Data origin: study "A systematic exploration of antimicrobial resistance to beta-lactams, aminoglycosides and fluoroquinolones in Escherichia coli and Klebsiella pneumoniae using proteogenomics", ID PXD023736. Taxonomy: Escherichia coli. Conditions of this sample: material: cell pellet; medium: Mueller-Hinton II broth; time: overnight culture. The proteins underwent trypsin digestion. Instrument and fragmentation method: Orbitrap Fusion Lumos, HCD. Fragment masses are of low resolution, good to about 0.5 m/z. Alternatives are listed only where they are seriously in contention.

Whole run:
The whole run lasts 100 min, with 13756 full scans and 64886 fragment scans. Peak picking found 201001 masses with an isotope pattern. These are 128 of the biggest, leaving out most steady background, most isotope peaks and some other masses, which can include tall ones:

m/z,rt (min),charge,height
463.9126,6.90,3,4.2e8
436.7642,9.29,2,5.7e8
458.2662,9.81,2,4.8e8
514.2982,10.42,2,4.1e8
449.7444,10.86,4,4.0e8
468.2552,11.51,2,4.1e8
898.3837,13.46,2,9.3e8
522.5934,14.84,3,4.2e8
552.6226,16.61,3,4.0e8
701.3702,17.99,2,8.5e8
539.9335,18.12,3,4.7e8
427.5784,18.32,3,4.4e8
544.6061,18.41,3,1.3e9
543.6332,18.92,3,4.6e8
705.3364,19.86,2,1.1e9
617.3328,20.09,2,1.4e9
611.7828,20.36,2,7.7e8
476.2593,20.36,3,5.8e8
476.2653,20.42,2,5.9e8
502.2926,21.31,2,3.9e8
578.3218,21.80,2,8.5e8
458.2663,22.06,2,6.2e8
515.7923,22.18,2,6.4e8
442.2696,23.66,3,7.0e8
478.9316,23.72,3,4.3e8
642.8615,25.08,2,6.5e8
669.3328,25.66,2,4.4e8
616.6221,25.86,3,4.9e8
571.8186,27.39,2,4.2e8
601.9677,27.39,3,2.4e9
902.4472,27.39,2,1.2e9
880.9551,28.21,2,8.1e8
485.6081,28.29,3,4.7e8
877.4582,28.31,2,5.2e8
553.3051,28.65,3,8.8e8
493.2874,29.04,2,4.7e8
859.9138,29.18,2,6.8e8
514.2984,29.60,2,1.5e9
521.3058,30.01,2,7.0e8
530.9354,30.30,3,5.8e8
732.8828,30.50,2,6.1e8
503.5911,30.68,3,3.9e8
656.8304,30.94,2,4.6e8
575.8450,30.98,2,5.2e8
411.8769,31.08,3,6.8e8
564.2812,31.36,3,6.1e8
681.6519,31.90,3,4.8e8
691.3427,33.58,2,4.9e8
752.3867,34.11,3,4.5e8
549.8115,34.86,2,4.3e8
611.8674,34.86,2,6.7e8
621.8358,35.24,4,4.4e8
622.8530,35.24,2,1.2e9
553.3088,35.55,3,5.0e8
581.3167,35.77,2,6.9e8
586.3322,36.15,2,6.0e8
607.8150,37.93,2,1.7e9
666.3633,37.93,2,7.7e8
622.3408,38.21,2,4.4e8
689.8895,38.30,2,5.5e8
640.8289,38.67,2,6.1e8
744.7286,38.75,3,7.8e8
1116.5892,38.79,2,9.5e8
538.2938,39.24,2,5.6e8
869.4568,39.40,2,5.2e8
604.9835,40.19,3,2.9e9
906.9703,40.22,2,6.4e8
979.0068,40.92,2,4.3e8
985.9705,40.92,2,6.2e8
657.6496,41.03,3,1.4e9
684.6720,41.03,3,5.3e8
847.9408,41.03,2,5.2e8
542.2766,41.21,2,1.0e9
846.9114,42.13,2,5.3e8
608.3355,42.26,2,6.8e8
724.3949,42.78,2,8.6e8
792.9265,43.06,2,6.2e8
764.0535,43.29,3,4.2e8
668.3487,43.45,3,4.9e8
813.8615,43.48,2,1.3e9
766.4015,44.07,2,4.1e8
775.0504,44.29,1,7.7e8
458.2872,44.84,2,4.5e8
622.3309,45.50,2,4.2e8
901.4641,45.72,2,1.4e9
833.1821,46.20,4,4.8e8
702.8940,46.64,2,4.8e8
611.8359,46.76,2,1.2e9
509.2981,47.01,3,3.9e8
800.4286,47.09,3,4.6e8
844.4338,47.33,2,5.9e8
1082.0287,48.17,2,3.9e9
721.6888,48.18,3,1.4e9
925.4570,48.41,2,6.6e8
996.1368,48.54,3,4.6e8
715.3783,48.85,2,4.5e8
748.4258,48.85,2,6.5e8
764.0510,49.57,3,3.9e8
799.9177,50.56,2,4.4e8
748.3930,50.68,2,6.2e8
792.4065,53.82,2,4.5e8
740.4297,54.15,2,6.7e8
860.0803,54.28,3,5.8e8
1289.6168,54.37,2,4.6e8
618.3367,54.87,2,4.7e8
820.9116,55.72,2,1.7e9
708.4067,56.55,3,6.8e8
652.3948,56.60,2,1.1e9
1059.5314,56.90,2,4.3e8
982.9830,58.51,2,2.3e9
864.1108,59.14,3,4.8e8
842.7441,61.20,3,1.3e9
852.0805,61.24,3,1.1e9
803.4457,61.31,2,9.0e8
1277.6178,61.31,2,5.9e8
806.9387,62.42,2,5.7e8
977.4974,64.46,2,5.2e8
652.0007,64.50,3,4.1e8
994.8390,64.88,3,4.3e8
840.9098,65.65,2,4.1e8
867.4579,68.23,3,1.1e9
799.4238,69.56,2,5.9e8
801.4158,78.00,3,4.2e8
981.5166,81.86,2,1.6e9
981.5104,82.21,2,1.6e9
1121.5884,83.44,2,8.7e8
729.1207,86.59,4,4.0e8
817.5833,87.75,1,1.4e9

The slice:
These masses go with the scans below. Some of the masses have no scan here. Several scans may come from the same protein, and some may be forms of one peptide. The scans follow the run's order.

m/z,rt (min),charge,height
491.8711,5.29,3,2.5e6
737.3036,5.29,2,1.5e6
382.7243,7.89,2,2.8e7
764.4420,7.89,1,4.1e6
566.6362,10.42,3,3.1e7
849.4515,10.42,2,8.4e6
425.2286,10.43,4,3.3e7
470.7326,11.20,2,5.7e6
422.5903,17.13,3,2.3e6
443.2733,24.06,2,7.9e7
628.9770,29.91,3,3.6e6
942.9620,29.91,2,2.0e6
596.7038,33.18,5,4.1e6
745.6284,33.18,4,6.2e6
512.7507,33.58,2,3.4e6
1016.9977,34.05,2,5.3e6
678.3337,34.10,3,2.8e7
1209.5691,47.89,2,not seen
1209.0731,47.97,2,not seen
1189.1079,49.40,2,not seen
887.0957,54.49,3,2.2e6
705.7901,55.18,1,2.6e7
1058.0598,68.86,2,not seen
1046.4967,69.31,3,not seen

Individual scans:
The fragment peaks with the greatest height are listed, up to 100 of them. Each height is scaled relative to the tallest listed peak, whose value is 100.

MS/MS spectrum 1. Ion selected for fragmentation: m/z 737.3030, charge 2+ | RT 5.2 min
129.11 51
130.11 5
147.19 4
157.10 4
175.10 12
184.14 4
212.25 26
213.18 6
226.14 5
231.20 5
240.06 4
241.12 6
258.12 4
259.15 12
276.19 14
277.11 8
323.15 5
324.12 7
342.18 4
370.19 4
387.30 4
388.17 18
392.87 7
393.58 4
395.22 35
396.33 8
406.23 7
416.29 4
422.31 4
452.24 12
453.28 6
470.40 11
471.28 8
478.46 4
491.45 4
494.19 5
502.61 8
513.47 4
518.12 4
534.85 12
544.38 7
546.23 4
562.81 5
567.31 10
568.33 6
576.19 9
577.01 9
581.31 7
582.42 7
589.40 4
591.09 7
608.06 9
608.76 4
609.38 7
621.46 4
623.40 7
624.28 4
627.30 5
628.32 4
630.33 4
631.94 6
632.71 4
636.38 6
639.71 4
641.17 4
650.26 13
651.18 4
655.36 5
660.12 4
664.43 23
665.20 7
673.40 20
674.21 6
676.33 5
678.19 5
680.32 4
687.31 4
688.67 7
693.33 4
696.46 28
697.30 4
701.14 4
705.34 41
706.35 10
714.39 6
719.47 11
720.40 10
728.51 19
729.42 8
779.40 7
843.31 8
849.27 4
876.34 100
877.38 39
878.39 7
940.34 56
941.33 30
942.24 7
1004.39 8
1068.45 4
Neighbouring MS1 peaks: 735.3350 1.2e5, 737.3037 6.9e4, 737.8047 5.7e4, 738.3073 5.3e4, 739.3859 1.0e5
Best hit: EEM(ox)KPEM(ox)GDYGR
How sure: 0.99
Runners-up: nothing close
Source protein: Uncharacterized oxidoreductase YhhX (yhhX, P46853)
Peak identities: 157.10 [y1-H2O+] | 175.10 [y1+] | 231.20 [a2+] | 241.12 [b2-H2O+] | 259.15 [b2+] | 388.17 [b3-H2O+] | 395.22 [y3+] | 396.33 [y3+ M+1] | 406.23 [b3+] | 534.85 [y9++] | 567.31 [y5+] | 650.26 [b11++] | 714.39 [y6+] | 728.51 [p-H2O++] | 843.31 [y7+] | 940.34 [y8+] | 941.33 [y8+ M+1] | 1068.45 [y9+]

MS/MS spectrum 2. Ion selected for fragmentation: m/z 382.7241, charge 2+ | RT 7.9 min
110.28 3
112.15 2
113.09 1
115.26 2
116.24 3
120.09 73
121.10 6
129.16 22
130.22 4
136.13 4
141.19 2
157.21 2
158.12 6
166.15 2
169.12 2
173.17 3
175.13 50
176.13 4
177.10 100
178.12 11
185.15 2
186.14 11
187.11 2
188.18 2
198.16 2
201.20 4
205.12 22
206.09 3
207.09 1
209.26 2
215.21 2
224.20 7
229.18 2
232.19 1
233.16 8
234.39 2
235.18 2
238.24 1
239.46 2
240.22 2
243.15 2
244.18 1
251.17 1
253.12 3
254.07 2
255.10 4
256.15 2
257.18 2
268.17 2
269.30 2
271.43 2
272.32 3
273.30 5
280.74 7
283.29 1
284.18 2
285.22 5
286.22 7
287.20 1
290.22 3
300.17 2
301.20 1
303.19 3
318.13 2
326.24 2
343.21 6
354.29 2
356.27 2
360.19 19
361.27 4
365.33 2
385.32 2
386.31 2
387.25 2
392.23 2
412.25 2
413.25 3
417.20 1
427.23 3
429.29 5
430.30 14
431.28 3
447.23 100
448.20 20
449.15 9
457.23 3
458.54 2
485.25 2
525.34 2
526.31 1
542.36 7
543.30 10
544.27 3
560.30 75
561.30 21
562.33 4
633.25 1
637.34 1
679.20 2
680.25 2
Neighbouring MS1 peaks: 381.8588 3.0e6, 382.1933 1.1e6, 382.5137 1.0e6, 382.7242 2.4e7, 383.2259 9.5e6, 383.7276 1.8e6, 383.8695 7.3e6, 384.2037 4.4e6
Best hit: GFLSGKR
How sure: 0.99
Runners-up: nothing close
Source protein: Enoyl-[acyl-carrier-protein] reductase [NADH] FabI (fabI, P0AEK5)
Peak identities: 120.09 [imm. F] | 158.12 [y1-NH3+] | 175.13 [y1+] | 177.10 [a2+] | 205.12 [b2+] | 285.22 [y2-H2O+] | 286.22 [y2-NH3+] | 290.22 [a3+] | 303.19 [y2+] | 343.21 [y3-NH3+] | 360.19 [y3+] | 361.27 [y3+ M+1] | 387.25 [b4-H2O+] | 429.29 [y4-H2O+] | 430.30 [y4-NH3+] | 431.28 [y4-NH3+ M+1] | 447.23 [y4+] | 448.20 [y4+ M+1] | 542.36 [y5-H2O+] | 543.30 [y5-NH3+] | 544.27 [y5-NH3+ M+1] | 560.30 [y5+] | 561.30 [y5+ M+1]

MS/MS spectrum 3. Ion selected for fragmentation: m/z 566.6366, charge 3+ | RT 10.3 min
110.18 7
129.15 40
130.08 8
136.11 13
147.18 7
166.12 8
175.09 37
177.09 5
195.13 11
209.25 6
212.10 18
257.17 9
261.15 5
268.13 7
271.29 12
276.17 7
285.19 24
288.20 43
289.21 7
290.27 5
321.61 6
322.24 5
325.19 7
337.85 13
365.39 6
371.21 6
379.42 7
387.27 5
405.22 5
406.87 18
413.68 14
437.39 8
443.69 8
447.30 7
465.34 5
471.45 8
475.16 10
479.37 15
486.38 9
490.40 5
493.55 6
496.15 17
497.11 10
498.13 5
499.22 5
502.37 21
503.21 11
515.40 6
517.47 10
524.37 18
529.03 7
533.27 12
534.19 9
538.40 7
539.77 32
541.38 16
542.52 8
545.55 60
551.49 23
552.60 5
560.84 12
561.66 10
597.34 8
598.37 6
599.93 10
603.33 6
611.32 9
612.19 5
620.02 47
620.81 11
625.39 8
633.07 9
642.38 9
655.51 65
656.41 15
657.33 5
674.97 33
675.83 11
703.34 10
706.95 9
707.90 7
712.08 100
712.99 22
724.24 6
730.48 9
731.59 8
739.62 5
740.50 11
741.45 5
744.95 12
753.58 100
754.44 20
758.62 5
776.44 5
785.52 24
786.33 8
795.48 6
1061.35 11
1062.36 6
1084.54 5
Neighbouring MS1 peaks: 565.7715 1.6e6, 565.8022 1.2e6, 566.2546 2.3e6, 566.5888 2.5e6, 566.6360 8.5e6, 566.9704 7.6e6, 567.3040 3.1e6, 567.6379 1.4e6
Best hit: KM(ox)LAHC(cam)EAVTPIRR
How sure: 0.99
Runners-up: nothing close
Source protein: Enoyl-[acyl-carrier-protein] reductase [NADH] FabI (fabI, P0AEK5)
Peak identities: 110.18 [imm. H] | 166.12 [y2++] | 175.09 [y1+] | 195.13 [b3++] | 271.29 [y4++] | 276.17 [b2+] | 406.87 [y7++] | 443.69 [b7++] | 471.45 [y8++] | 475.16 [y12+++] | 479.37 [b8++] | 524.37 [y4-NH3+ or y13+++] | 541.38 [y4+] | 551.49 [y9++] | 560.84 [p-H2O+++] | 597.34 [b5+] | 620.02 [y10++] | 625.39 [y5-NH3+] | 642.38 [y5+] | 655.51 [y11++] | 712.08 [y12++] | 753.58 [b13-H2O++] | 785.52 [y13++]

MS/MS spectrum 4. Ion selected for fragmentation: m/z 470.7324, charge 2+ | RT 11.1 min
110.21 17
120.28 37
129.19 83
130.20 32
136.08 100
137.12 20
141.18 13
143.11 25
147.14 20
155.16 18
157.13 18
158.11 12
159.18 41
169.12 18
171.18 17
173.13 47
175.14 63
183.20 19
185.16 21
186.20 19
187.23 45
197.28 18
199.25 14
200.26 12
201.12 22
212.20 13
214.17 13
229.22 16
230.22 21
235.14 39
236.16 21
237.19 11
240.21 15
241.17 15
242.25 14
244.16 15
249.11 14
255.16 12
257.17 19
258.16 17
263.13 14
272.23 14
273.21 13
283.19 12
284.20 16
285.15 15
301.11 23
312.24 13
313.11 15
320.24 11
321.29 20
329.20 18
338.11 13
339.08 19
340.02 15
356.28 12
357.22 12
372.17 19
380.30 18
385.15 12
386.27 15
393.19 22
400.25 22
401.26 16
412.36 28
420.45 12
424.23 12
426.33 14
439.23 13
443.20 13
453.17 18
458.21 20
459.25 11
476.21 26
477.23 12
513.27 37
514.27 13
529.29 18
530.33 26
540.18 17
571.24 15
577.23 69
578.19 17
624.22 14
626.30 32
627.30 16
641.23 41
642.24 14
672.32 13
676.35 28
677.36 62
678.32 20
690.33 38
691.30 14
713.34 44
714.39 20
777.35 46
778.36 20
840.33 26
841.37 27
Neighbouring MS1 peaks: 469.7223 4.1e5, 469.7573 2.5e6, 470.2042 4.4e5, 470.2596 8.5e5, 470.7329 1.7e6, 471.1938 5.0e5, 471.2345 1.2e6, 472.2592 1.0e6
Best hit: VSLTM(ox)AM(ox)R
How sure: 0.90
Runners-up: nothing close
Source protein: Thymidine phosphorylase (deoA, Q8XB35)
Peak identities: 157.13 [y1-H2O+] | 159.18 [a2+] | 169.12 [b2-H2O+] | 175.14 [y1+] | 187.23 [b2+] | 272.23 [a3+] | 393.19 [y3+] | 540.18 [y4+] | 641.23 [y5+] | 642.24 [y5+ M+1] | 841.37 [y7+]

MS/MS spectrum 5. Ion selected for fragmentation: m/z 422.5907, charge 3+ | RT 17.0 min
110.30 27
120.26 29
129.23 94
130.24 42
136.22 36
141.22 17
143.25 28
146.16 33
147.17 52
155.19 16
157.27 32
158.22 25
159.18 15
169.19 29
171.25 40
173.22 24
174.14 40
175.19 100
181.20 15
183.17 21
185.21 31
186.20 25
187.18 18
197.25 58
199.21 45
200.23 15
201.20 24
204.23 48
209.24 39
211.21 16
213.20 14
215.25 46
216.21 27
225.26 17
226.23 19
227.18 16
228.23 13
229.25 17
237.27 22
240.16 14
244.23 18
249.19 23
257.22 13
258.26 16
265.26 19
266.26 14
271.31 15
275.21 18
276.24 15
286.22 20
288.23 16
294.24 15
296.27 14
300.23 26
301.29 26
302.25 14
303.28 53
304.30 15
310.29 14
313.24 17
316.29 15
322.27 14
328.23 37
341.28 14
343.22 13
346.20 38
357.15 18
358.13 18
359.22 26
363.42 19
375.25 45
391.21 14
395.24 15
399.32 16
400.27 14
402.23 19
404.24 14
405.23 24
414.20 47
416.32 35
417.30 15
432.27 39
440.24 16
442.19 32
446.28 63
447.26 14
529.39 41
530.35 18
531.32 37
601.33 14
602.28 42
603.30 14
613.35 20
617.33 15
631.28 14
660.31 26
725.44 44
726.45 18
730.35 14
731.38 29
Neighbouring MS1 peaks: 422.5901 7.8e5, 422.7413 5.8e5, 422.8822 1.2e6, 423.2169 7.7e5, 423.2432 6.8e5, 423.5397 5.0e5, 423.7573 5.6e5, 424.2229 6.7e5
Best hit: VPTNEPVIIKR
How sure: 0.99
Runners-up: nothing close
Source protein: 5-keto-4-deoxy-D-glucarate aldolase (garL, Q8XAE3)
Peak identities: 169.19 [a2+] | 175.19 [y1+] | 197.25 [b2+] | 271.31 [b5++] | 303.28 [y2+] | 363.42 [y6++] | 395.24 [b4-NH3+] | 399.32 [y3-NH3+] | 416.32 [y3+] | 529.39 [y4+] | 530.35 [y4+ M+1] | 725.44 [y6+] | 726.45 [y6+ M+1]

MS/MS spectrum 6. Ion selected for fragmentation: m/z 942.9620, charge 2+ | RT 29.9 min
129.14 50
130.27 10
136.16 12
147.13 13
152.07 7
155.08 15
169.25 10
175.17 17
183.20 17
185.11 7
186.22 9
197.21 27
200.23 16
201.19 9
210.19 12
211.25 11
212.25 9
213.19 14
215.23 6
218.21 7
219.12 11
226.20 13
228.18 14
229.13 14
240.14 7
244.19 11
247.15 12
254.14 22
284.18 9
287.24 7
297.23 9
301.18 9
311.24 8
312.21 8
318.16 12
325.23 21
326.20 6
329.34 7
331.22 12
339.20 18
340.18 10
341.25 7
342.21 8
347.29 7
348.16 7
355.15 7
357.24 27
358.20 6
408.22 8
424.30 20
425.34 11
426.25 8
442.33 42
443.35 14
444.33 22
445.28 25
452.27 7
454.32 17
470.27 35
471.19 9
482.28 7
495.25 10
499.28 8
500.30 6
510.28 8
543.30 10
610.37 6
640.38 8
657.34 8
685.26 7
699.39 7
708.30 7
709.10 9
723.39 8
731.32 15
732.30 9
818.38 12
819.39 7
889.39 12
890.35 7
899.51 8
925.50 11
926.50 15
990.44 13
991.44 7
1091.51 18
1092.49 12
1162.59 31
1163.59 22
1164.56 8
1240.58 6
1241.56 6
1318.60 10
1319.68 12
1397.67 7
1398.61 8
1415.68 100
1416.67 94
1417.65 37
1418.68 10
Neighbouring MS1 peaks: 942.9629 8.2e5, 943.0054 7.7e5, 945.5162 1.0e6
Best hit: M(ox)VAAQKGPTDFVENYAK
How sure: 0.90
Runners-up: nothing close
Source protein: Thymidine phosphorylase (deoA, Q8XB35)
Peak identities: 129.14 [y1-H2O+] | 136.16 [imm. Y] | 147.13 [y1+] | 200.23 [y2-H2O+] | 218.21 [y2+] | 219.12 [a2+] | 229.13 [b2-H2O+] | 247.15 [b2+] | 318.16 [b3+] | 495.25 [y4+] | 499.28 [b5-H2O+] | 685.26 [b7-NH3+] | 723.39 [y6+] | 1162.59 [b11+] | 1163.59 [b11+ M+1] | 1240.58 [y11+] | 1241.56 [y11+ M+1]

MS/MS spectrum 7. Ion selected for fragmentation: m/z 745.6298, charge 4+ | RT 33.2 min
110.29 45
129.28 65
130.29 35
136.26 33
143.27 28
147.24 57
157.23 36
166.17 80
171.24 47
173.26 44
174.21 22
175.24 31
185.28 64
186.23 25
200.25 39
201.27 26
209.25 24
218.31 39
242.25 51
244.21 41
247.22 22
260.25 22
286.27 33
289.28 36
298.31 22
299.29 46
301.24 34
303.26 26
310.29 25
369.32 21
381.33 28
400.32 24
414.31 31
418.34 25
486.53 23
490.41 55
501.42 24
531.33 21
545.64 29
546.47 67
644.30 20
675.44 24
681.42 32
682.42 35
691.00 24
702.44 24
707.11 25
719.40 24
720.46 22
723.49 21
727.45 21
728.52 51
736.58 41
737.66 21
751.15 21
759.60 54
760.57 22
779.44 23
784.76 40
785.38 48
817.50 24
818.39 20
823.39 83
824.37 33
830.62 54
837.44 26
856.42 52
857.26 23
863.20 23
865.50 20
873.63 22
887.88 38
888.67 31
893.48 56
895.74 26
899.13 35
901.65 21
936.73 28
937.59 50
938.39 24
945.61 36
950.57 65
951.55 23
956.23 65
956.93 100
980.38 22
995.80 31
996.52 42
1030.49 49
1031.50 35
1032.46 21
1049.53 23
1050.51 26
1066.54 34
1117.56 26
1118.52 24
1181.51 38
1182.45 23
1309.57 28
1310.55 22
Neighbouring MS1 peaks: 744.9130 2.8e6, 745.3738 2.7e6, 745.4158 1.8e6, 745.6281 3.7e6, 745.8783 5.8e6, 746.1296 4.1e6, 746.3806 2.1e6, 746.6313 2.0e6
Best hit: LGDQVDGQRPLAVIHAKDENSW(kyn)QEAAK
How sure: 0.90
Runners-up: nothing close
Source protein: Thymidine phosphorylase (deoA, Q8XB35)
Peak identities: 110.29 [imm. H] | 143.27 [a2+] | 147.24 [y1+] | 171.24 [b2+] | 200.25 [y2-H2O+] | 218.31 [y2+] | 286.27 [b3+] | 289.28 [y3+] | 400.32 [y4-H2O+] | 414.31 [b4+] | 418.34 [y4+] | 546.47 [y5+] | 675.44 [b13++] | 691.00 [y12++] | 736.58 [y6+] | 737.66 [y6+ M+1] | 759.60 [y13++] | 823.39 [y7+ or y22+++] | 865.50 [y15++] | 899.13 [y24+++] | 937.59 [y8+] | 1049.53 [y9-NH3+ or b10-NH3+] | 1066.54 [y9+] | 1181.51 [y10+] | 1182.45 [y10+ M+1]

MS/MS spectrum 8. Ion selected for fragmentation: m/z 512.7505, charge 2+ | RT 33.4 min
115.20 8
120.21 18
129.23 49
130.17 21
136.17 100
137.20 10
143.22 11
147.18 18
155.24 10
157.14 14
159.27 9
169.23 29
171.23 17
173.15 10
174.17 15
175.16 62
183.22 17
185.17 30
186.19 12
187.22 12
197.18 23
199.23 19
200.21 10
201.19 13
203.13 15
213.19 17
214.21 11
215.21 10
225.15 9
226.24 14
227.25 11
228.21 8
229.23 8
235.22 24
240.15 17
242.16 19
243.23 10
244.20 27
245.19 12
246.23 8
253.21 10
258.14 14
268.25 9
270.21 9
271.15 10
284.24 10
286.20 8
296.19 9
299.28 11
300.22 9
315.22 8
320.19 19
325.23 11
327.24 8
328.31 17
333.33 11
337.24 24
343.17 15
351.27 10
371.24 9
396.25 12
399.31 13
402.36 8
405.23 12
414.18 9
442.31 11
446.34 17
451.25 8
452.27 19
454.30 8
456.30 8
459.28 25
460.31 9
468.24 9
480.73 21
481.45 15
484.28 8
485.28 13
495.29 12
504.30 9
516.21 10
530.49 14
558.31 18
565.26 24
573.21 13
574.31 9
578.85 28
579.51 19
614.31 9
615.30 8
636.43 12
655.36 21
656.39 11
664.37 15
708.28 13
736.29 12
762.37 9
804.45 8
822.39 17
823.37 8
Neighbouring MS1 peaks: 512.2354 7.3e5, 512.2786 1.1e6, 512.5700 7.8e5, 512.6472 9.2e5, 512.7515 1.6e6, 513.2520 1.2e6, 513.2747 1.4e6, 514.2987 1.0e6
Best hit: DSGTVLDW(kyn)K
How sure: 0.90
Runners-up: nothing close
Source protein: Thymidine phosphorylase (deoA, Q8XB35)
Peak identities: 129.23 [y1-H2O+] | 147.18 [y1+] | 175.16 [a2+] | 185.17 [b2-H2O+] | 203.13 [b2+] | 242.16 [b3-H2O+] | 337.24 [y2+] | 343.17 [b4-H2O+] | 452.27 [y3+] | 565.26 [y4+] | 573.21 [b6+] | 664.37 [y5+] | 822.39 [y7+] | 823.37 [y7+ M+1]

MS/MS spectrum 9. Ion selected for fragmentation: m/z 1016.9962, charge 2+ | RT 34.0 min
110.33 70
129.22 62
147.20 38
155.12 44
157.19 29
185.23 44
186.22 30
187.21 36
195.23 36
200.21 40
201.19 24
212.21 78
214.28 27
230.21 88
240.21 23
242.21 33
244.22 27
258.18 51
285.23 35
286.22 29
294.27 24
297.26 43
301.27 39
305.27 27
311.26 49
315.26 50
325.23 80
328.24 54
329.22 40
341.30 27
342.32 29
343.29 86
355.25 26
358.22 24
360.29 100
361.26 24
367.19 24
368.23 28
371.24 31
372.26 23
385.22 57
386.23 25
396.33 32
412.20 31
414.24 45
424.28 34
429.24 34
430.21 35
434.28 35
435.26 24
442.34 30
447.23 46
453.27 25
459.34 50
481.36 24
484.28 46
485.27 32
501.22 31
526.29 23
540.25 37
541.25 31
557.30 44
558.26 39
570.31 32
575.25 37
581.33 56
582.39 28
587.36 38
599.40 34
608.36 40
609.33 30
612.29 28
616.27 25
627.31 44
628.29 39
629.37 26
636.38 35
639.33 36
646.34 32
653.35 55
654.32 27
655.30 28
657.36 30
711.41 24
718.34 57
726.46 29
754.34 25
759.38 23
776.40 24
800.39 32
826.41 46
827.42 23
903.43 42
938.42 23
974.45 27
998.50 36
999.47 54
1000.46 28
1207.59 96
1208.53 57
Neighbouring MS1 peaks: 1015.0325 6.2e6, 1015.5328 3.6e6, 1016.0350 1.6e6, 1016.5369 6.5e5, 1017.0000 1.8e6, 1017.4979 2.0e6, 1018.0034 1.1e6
Best hit: GATIVGHW(kyn)PTAGYHFEASK
How sure: 0.90
Runners-up: nothing close
Source protein: Flavodoxin 1 (fldA, P61951)
Peak identities: 129.22 [b2+ or y1-H2O+] | 147.20 [y1+] | 230.21 [b3+] | 305.27 [y3+] | 325.23 [b4-H2O+] | 343.29 [b4+] | 424.28 [b5-H2O+] | 434.28 [y4+] | 442.34 [b5+] | 481.36 [b6-H2O+] | 581.33 [y5+] | 582.39 [y5+ M+1] | 636.38 [b7+] | 718.34 [y6+] | 826.41 [b8+] | 827.42 [b8+ M+1] | 938.42 [y8+] | 1207.59 [y11+] | 1208.53 [y11+ M+1]

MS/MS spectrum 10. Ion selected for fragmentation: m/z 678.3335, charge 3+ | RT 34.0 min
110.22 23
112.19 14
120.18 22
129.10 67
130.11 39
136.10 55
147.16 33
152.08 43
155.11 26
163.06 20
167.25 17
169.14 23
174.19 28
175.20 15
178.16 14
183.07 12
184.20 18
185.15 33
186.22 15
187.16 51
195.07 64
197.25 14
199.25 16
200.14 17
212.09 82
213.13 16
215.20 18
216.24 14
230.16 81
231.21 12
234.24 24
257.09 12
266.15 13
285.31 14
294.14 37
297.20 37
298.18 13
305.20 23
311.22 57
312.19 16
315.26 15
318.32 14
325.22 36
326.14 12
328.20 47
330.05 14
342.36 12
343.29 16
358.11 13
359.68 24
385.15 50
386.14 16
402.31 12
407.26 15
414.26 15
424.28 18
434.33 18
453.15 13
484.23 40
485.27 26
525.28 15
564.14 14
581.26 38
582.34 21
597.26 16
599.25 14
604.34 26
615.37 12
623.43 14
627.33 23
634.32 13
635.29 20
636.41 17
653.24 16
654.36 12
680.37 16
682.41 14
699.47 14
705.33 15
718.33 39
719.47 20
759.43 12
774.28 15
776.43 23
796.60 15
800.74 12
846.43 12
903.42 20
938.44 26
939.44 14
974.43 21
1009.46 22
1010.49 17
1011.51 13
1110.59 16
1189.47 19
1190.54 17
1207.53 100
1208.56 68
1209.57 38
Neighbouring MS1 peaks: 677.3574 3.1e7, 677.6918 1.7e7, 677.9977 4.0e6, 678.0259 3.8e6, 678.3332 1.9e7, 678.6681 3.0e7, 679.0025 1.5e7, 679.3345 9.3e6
The same neutral mass as scan 9, at another charge and at about the same time. Recurring here: that scan's b4+, y1+, y3+, y4+, y5+, y6+, y8+ and y11+.
Best hit: GATIVGHW(kyn)PTAGYHFEASK
How sure: 0.90
Runners-up: nothing close
Source protein: Flavodoxin 1 (fldA, P61951)
Peak identities: 110.22 [imm. H] | 120.18 [imm. F] | 129.10 [b2+] | 136.10 [imm. Y] | 147.16 [y1+] | 212.09 [b3-H2O+] | 230.16 [b3+] | 234.24 [y2+] | 305.20 [y3+] | 315.26 [a4+] | 325.22 [b4-H2O+] | 343.29 [b4+] | 424.28 [b5-H2O+] | 434.33 [y4+] | 581.26 [y5+] | 604.34 [y11++] | 699.47 [y12++] | 718.33 [y6+] | 719.47 [y6+ M+1] | 796.60 [y14++] | 938.44 [y8+] | 939.44 [y8+ M+1] | 1009.46 [y9+] | 1010.49 [y9+ M+1] | 1110.59 [y10+] | 1207.53 [y11+] | 1208.56 [y11+ M+1]

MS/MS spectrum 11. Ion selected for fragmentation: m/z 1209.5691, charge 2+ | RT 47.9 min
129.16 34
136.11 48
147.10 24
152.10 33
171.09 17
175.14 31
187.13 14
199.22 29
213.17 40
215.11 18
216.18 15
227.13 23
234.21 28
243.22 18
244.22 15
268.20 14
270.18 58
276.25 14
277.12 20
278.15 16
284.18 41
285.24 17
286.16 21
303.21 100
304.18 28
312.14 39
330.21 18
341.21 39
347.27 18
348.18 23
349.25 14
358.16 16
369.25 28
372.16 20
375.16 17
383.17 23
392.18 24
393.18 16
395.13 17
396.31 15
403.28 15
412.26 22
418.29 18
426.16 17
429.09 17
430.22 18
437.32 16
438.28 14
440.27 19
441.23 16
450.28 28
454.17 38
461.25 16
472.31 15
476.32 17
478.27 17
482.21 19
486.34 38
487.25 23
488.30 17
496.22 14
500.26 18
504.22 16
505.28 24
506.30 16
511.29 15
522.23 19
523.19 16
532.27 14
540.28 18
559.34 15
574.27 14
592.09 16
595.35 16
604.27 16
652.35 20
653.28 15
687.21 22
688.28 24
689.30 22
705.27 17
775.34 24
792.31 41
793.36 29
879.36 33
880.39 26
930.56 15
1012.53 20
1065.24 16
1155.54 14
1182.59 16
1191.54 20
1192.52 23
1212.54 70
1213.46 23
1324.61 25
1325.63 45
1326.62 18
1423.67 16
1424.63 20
Best hit: STLTSSGAM(ox)AAVIGFQ(deam)SPYNDQR
How sure: 0.90
Runners-up: nothing close
Source protein: Cyclic di-GMP-binding protein (bcsB, Q8X5L8)
Peak identities: 136.11 [imm. Y] | 171.09 [b2-H2O+] | 175.14 [y1+] | 284.18 [b3-H2O+] | 286.16 [y2-NH3+] | 303.21 [y2+] | 375.16 [a4+] | 403.28 [b4+] | 418.29 [y3+] | 472.31 [b5-H2O+] | 532.27 [y4+] | 559.34 [b6-H2O+] | 705.27 [b8+] | 792.31 [y6+] | 879.36 [y7+] | 1155.54 [y9+] | 1212.54 [y10+] | 1213.46 [y10+ M+1] | 1325.63 [y11+] | 1326.62 [y11+ M+1] | 1424.63 [y12+]

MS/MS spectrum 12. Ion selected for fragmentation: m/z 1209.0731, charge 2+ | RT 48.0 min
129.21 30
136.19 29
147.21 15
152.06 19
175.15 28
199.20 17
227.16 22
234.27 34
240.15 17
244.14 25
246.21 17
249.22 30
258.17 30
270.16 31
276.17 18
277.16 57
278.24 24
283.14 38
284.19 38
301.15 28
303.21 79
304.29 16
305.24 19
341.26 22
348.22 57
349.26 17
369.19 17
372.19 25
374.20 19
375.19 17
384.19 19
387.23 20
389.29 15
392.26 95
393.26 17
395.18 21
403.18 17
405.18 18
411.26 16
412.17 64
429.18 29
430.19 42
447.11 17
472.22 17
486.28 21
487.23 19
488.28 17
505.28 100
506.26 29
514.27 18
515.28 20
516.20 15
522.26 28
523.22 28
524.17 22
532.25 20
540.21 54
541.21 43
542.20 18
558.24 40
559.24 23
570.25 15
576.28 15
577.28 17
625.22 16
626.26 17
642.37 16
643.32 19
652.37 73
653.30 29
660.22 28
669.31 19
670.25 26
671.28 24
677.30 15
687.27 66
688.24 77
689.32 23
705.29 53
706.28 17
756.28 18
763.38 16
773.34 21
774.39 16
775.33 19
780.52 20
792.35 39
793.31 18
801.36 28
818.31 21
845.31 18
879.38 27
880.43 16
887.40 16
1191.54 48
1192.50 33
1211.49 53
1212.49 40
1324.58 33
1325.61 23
Relative to scan 11, the neutral mass is about 0.99 Da lighter. The peaks in common include scan 11's b4+, b8+, y1+, y2+, y4+, y6+ and y7+.
Best hit: STLTSSGAM(ox)AAVIGFQSPYNDQR
How sure: 0.90
Runners-up: nothing close
Source protein: Cyclic di-GMP-binding protein (bcsB, Q8X5L8)
Peak identities: 136.19 [imm. Y] | 175.15 [y1+] | 303.21 [y2+] | 403.18 [b4+] | 472.22 [b5-H2O+] | 532.25 [y4+] | 577.28 [b6+] | 677.30 [a8+ or y5-H2O+] | 687.27 [b8-H2O+] | 705.29 [b8+] | 706.28 [b8+ M+1] | 775.33 [y6-NH3+] | 792.35 [y6+] | 793.31 [y6+ M+1] | 879.38 [y7+] | 880.43 [y7+ M+1] | 1211.49 [y10+] | 1212.49 [y10+ M+1] | 1324.58 [y11+] | 1325.61 [y11+ M+1]

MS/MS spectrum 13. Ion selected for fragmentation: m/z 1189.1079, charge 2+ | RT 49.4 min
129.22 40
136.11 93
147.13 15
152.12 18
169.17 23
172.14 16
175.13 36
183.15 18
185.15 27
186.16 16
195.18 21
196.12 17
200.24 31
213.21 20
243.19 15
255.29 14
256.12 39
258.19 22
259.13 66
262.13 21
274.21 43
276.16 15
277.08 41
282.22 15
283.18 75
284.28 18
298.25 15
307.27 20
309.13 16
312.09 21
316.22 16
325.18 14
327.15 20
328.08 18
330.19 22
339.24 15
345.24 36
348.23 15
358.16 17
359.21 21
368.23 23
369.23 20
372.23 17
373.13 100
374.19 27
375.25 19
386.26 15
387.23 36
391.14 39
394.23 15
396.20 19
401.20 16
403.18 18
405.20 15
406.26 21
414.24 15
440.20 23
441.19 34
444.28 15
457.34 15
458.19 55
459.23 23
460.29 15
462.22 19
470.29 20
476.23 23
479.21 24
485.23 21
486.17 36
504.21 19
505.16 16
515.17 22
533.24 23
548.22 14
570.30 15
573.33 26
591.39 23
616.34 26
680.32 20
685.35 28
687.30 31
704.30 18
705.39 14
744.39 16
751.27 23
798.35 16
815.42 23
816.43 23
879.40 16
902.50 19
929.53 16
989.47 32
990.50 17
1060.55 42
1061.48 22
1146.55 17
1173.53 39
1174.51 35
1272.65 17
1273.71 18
Best hit: TTALLTDM(ox)NQVLASSAGNAVEVR
How sure: 0.95
Runners-up: nothing close
Source protein: Thymidine phosphorylase (deoA, Q8XB35)
Peak identities: 175.13 [y1+ or a2+] | 185.15 [b2-H2O+] | 256.12 [b3-H2O+ or y2-H2O+] | 274.21 [y2+] | 359.21 [a4+] | 387.23 [b4+] | 403.18 [y3+] | 485.23 [y4-NH3+] | 573.33 [y5+] | 687.30 [y6+] | 744.39 [y7+] | 815.42 [y8+] | 902.50 [y9+] | 989.47 [y10+] | 990.50 [y10+ M+1] | 1060.55 [y11+] | 1061.48 [y11+ M+1] | 1173.53 [y12+] | 1174.51 [y12+ M+1] | 1272.65 [y13+]

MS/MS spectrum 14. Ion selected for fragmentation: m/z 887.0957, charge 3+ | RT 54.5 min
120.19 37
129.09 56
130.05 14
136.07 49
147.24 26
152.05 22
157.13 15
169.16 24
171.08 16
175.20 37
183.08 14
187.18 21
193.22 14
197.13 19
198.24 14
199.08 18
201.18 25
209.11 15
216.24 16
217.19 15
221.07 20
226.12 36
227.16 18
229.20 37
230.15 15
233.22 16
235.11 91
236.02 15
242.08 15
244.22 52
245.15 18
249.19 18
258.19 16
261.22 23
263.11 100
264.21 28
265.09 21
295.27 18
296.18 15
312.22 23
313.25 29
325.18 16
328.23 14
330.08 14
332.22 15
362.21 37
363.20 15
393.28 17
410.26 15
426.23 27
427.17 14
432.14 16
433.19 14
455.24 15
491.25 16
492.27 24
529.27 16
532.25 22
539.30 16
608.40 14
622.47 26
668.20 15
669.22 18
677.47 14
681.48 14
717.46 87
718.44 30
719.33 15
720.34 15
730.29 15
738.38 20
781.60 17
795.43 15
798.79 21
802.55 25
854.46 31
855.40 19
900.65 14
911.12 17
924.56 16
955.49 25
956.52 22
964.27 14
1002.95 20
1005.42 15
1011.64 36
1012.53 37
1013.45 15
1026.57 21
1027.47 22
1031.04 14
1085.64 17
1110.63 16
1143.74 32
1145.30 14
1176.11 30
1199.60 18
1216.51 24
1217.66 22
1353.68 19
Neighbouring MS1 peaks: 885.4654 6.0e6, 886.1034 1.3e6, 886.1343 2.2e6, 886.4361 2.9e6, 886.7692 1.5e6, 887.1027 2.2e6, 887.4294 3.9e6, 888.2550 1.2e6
Best hit: DFVEFPSQINEHW(kyn)ATHPQVFAR
How sure: 0.90
Runners-up: nothing close
Source protein: Dipeptidyl carboxypeptidase (dcp, P24171)
Peak identities: 120.19 [imm. F] | 157.13 [y1-H2O+] | 175.20 [y1+] | 197.13 [y3++] | 235.11 [a2+] | 263.11 [b2+] | 362.21 [b3+] | 393.28 [y3+] | 491.25 [b4+] | 492.27 [y4+] | 677.47 [y11++] | 717.46 [y6+] | 718.44 [y6+ M+1] | 854.46 [y7+] | 955.49 [y8+] | 1011.64 [y17++] | 1026.57 [y9+] | 1216.51 [y10+] | 1217.66 [y10+ M+1] | 1353.68 [y11+]

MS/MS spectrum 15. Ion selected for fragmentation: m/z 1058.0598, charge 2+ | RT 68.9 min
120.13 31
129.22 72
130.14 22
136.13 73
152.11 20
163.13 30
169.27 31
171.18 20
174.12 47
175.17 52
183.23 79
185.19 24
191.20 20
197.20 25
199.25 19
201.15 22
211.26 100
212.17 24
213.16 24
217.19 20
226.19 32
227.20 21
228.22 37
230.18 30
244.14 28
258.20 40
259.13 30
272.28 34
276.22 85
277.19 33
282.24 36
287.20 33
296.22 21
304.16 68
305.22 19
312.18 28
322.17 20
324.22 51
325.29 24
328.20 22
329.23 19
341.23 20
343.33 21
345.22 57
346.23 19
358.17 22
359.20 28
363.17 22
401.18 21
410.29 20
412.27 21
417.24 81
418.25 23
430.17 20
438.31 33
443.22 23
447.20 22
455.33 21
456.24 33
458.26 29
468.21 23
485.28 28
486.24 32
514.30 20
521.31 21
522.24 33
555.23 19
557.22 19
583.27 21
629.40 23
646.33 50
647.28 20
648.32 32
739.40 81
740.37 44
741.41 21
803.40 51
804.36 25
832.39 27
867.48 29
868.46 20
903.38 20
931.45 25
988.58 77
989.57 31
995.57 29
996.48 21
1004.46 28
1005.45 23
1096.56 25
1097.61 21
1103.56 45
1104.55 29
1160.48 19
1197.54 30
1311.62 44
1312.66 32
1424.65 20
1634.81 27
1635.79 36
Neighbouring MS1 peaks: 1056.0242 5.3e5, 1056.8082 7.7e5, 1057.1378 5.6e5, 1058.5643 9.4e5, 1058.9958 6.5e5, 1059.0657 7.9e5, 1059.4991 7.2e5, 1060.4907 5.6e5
Best hit: W(kyn)LIPLLNTTQQPALAEM(ox)R
How sure: 0.40
Runners-up: nothing close
Source protein: Dipeptidyl carboxypeptidase (dcp, P24171), if the peptide is right
Peak identities: 163.13 [a1+] | 175.17 [y1+] | 276.22 [a2+] | 304.16 [b2+] | 322.17 [y2+] | 417.24 [b3+] | 418.25 [b3+ M+1] | 514.30 [b4+] | 522.24 [y4+] | 803.40 [y7+] | 804.36 [y7+ M+1] | 931.45 [y8+] | 1160.48 [y10+]

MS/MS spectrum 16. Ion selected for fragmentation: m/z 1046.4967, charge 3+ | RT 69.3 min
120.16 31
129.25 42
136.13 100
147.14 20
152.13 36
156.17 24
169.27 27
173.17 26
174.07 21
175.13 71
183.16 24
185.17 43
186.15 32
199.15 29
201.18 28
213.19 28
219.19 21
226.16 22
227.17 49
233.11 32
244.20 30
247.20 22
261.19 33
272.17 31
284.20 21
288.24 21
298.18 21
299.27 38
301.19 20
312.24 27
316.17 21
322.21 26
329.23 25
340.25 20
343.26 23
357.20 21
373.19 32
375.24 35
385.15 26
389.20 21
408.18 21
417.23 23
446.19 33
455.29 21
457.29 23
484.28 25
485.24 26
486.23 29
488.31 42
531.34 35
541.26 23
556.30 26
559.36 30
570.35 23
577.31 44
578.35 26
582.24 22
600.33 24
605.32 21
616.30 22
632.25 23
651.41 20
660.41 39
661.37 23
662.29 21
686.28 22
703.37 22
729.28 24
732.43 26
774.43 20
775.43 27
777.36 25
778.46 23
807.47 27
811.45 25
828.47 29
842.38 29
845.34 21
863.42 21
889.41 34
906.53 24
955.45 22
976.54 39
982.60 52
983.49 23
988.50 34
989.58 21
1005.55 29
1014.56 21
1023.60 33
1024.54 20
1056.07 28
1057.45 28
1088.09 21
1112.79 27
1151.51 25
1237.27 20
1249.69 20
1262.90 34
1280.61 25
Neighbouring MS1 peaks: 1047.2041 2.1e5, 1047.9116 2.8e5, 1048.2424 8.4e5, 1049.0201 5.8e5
Best hit: ANIM(ox)PGEPGFAADDSVGVLEYVNDEGVTVR
How sure: 0.99
Runners-up: nothing close
Source protein: Uncharacterized oxidoreductase YhhX (yhhX, P46853)
Peak identities: 120.16 [imm. F] | 136.13 [imm. Y] | 175.13 [y1+] | 299.27 [b3+] | 357.20 [y3-H2O+] | 375.24 [y3+] | 446.19 [b4+] | 457.29 [y4-NH3+] | 531.34 [y5+] | 582.24 [b6-H2O+] | 600.33 [b6+] | 660.41 [y6+] | 729.28 [b7+] | 775.43 [y7+] | 889.41 [y8+] | 988.50 [y9+] | 989.58 [y9+ M+1] | 1151.51 [y10+] | 1280.61 [y11+]

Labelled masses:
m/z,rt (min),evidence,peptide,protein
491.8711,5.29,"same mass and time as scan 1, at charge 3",EEM(ox)KPEM(ox)GDYGR,yhhX
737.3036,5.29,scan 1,EEM(ox)KPEM(ox)GDYGR,yhhX
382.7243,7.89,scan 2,GFLSGKR,fabI
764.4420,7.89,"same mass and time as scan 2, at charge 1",GFLSGKR,fabI
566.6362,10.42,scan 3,KM(ox)LAHC(cam)EAVTPIRR,fabI
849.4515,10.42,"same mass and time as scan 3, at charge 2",KM(ox)LAHC(cam)EAVTPIRR,fabI
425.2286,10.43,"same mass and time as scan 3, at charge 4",KM(ox)LAHC(cam)EAVTPIRR,fabI
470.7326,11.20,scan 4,VSLTM(ox)AM(ox)R,deoA
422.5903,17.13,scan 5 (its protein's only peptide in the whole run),VPTNEPVIIKR,garL (rests on one peptide)
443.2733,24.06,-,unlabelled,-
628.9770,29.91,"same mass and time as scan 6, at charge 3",M(ox)VAAQKGPTDFVENYAK,deoA
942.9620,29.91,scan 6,M(ox)VAAQKGPTDFVENYAK,deoA
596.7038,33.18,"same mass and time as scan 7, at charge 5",LGDQVDGQRPLAVIHAKDENSW(kyn)QEAAK,deoA
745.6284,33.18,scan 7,LGDQVDGQRPLAVIHAKDENSW(kyn)QEAAK,deoA
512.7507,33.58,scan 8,DSGTVLDW(kyn)K,deoA
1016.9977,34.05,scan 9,GATIVGHW(kyn)PTAGYHFEASK,fldA
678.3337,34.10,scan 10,GATIVGHW(kyn)PTAGYHFEASK,fldA
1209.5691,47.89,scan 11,STLTSSGAM(ox)AAVIGFQ(deam)SPYNDQR,bcsB
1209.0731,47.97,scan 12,STLTSSGAM(ox)AAVIGFQSPYNDQR,bcsB
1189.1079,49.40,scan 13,TTALLTDM(ox)NQVLASSAGNAVEVR,deoA
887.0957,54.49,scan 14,DFVEFPSQINEHW(kyn)ATHPQVFAR,dcp
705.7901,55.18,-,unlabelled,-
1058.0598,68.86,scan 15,W(kyn)LIPLLNTTQQPALAEM(ox)R (only a guess),"dcp, if the peptide is right"
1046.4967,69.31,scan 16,ANIM(ox)PGEPGFAADDSVGVLEYVNDEGVTVR,yhhX

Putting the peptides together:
- Scans 1 and 16: 2 peptides of Uncharacterized oxidoreductase YhhX (yhhX, P46853). These scans cover residues 259-300 of its 345 residues.
- Scans 2 and 3: 2 peptides of Enoyl-[acyl-carrier-protein] reductase [NADH] FabI (fabI, P0AEK5). These scans cover residues 2-8 and 205-218 of its 262 residues.
- Scans 4, 6, 7, 8 and 13: 5 peptides of Thymidine phosphorylase (deoA, Q8XB35). These scans cover residues 57-73, 235-257, 316-332 and 389-415 of its 440 residues.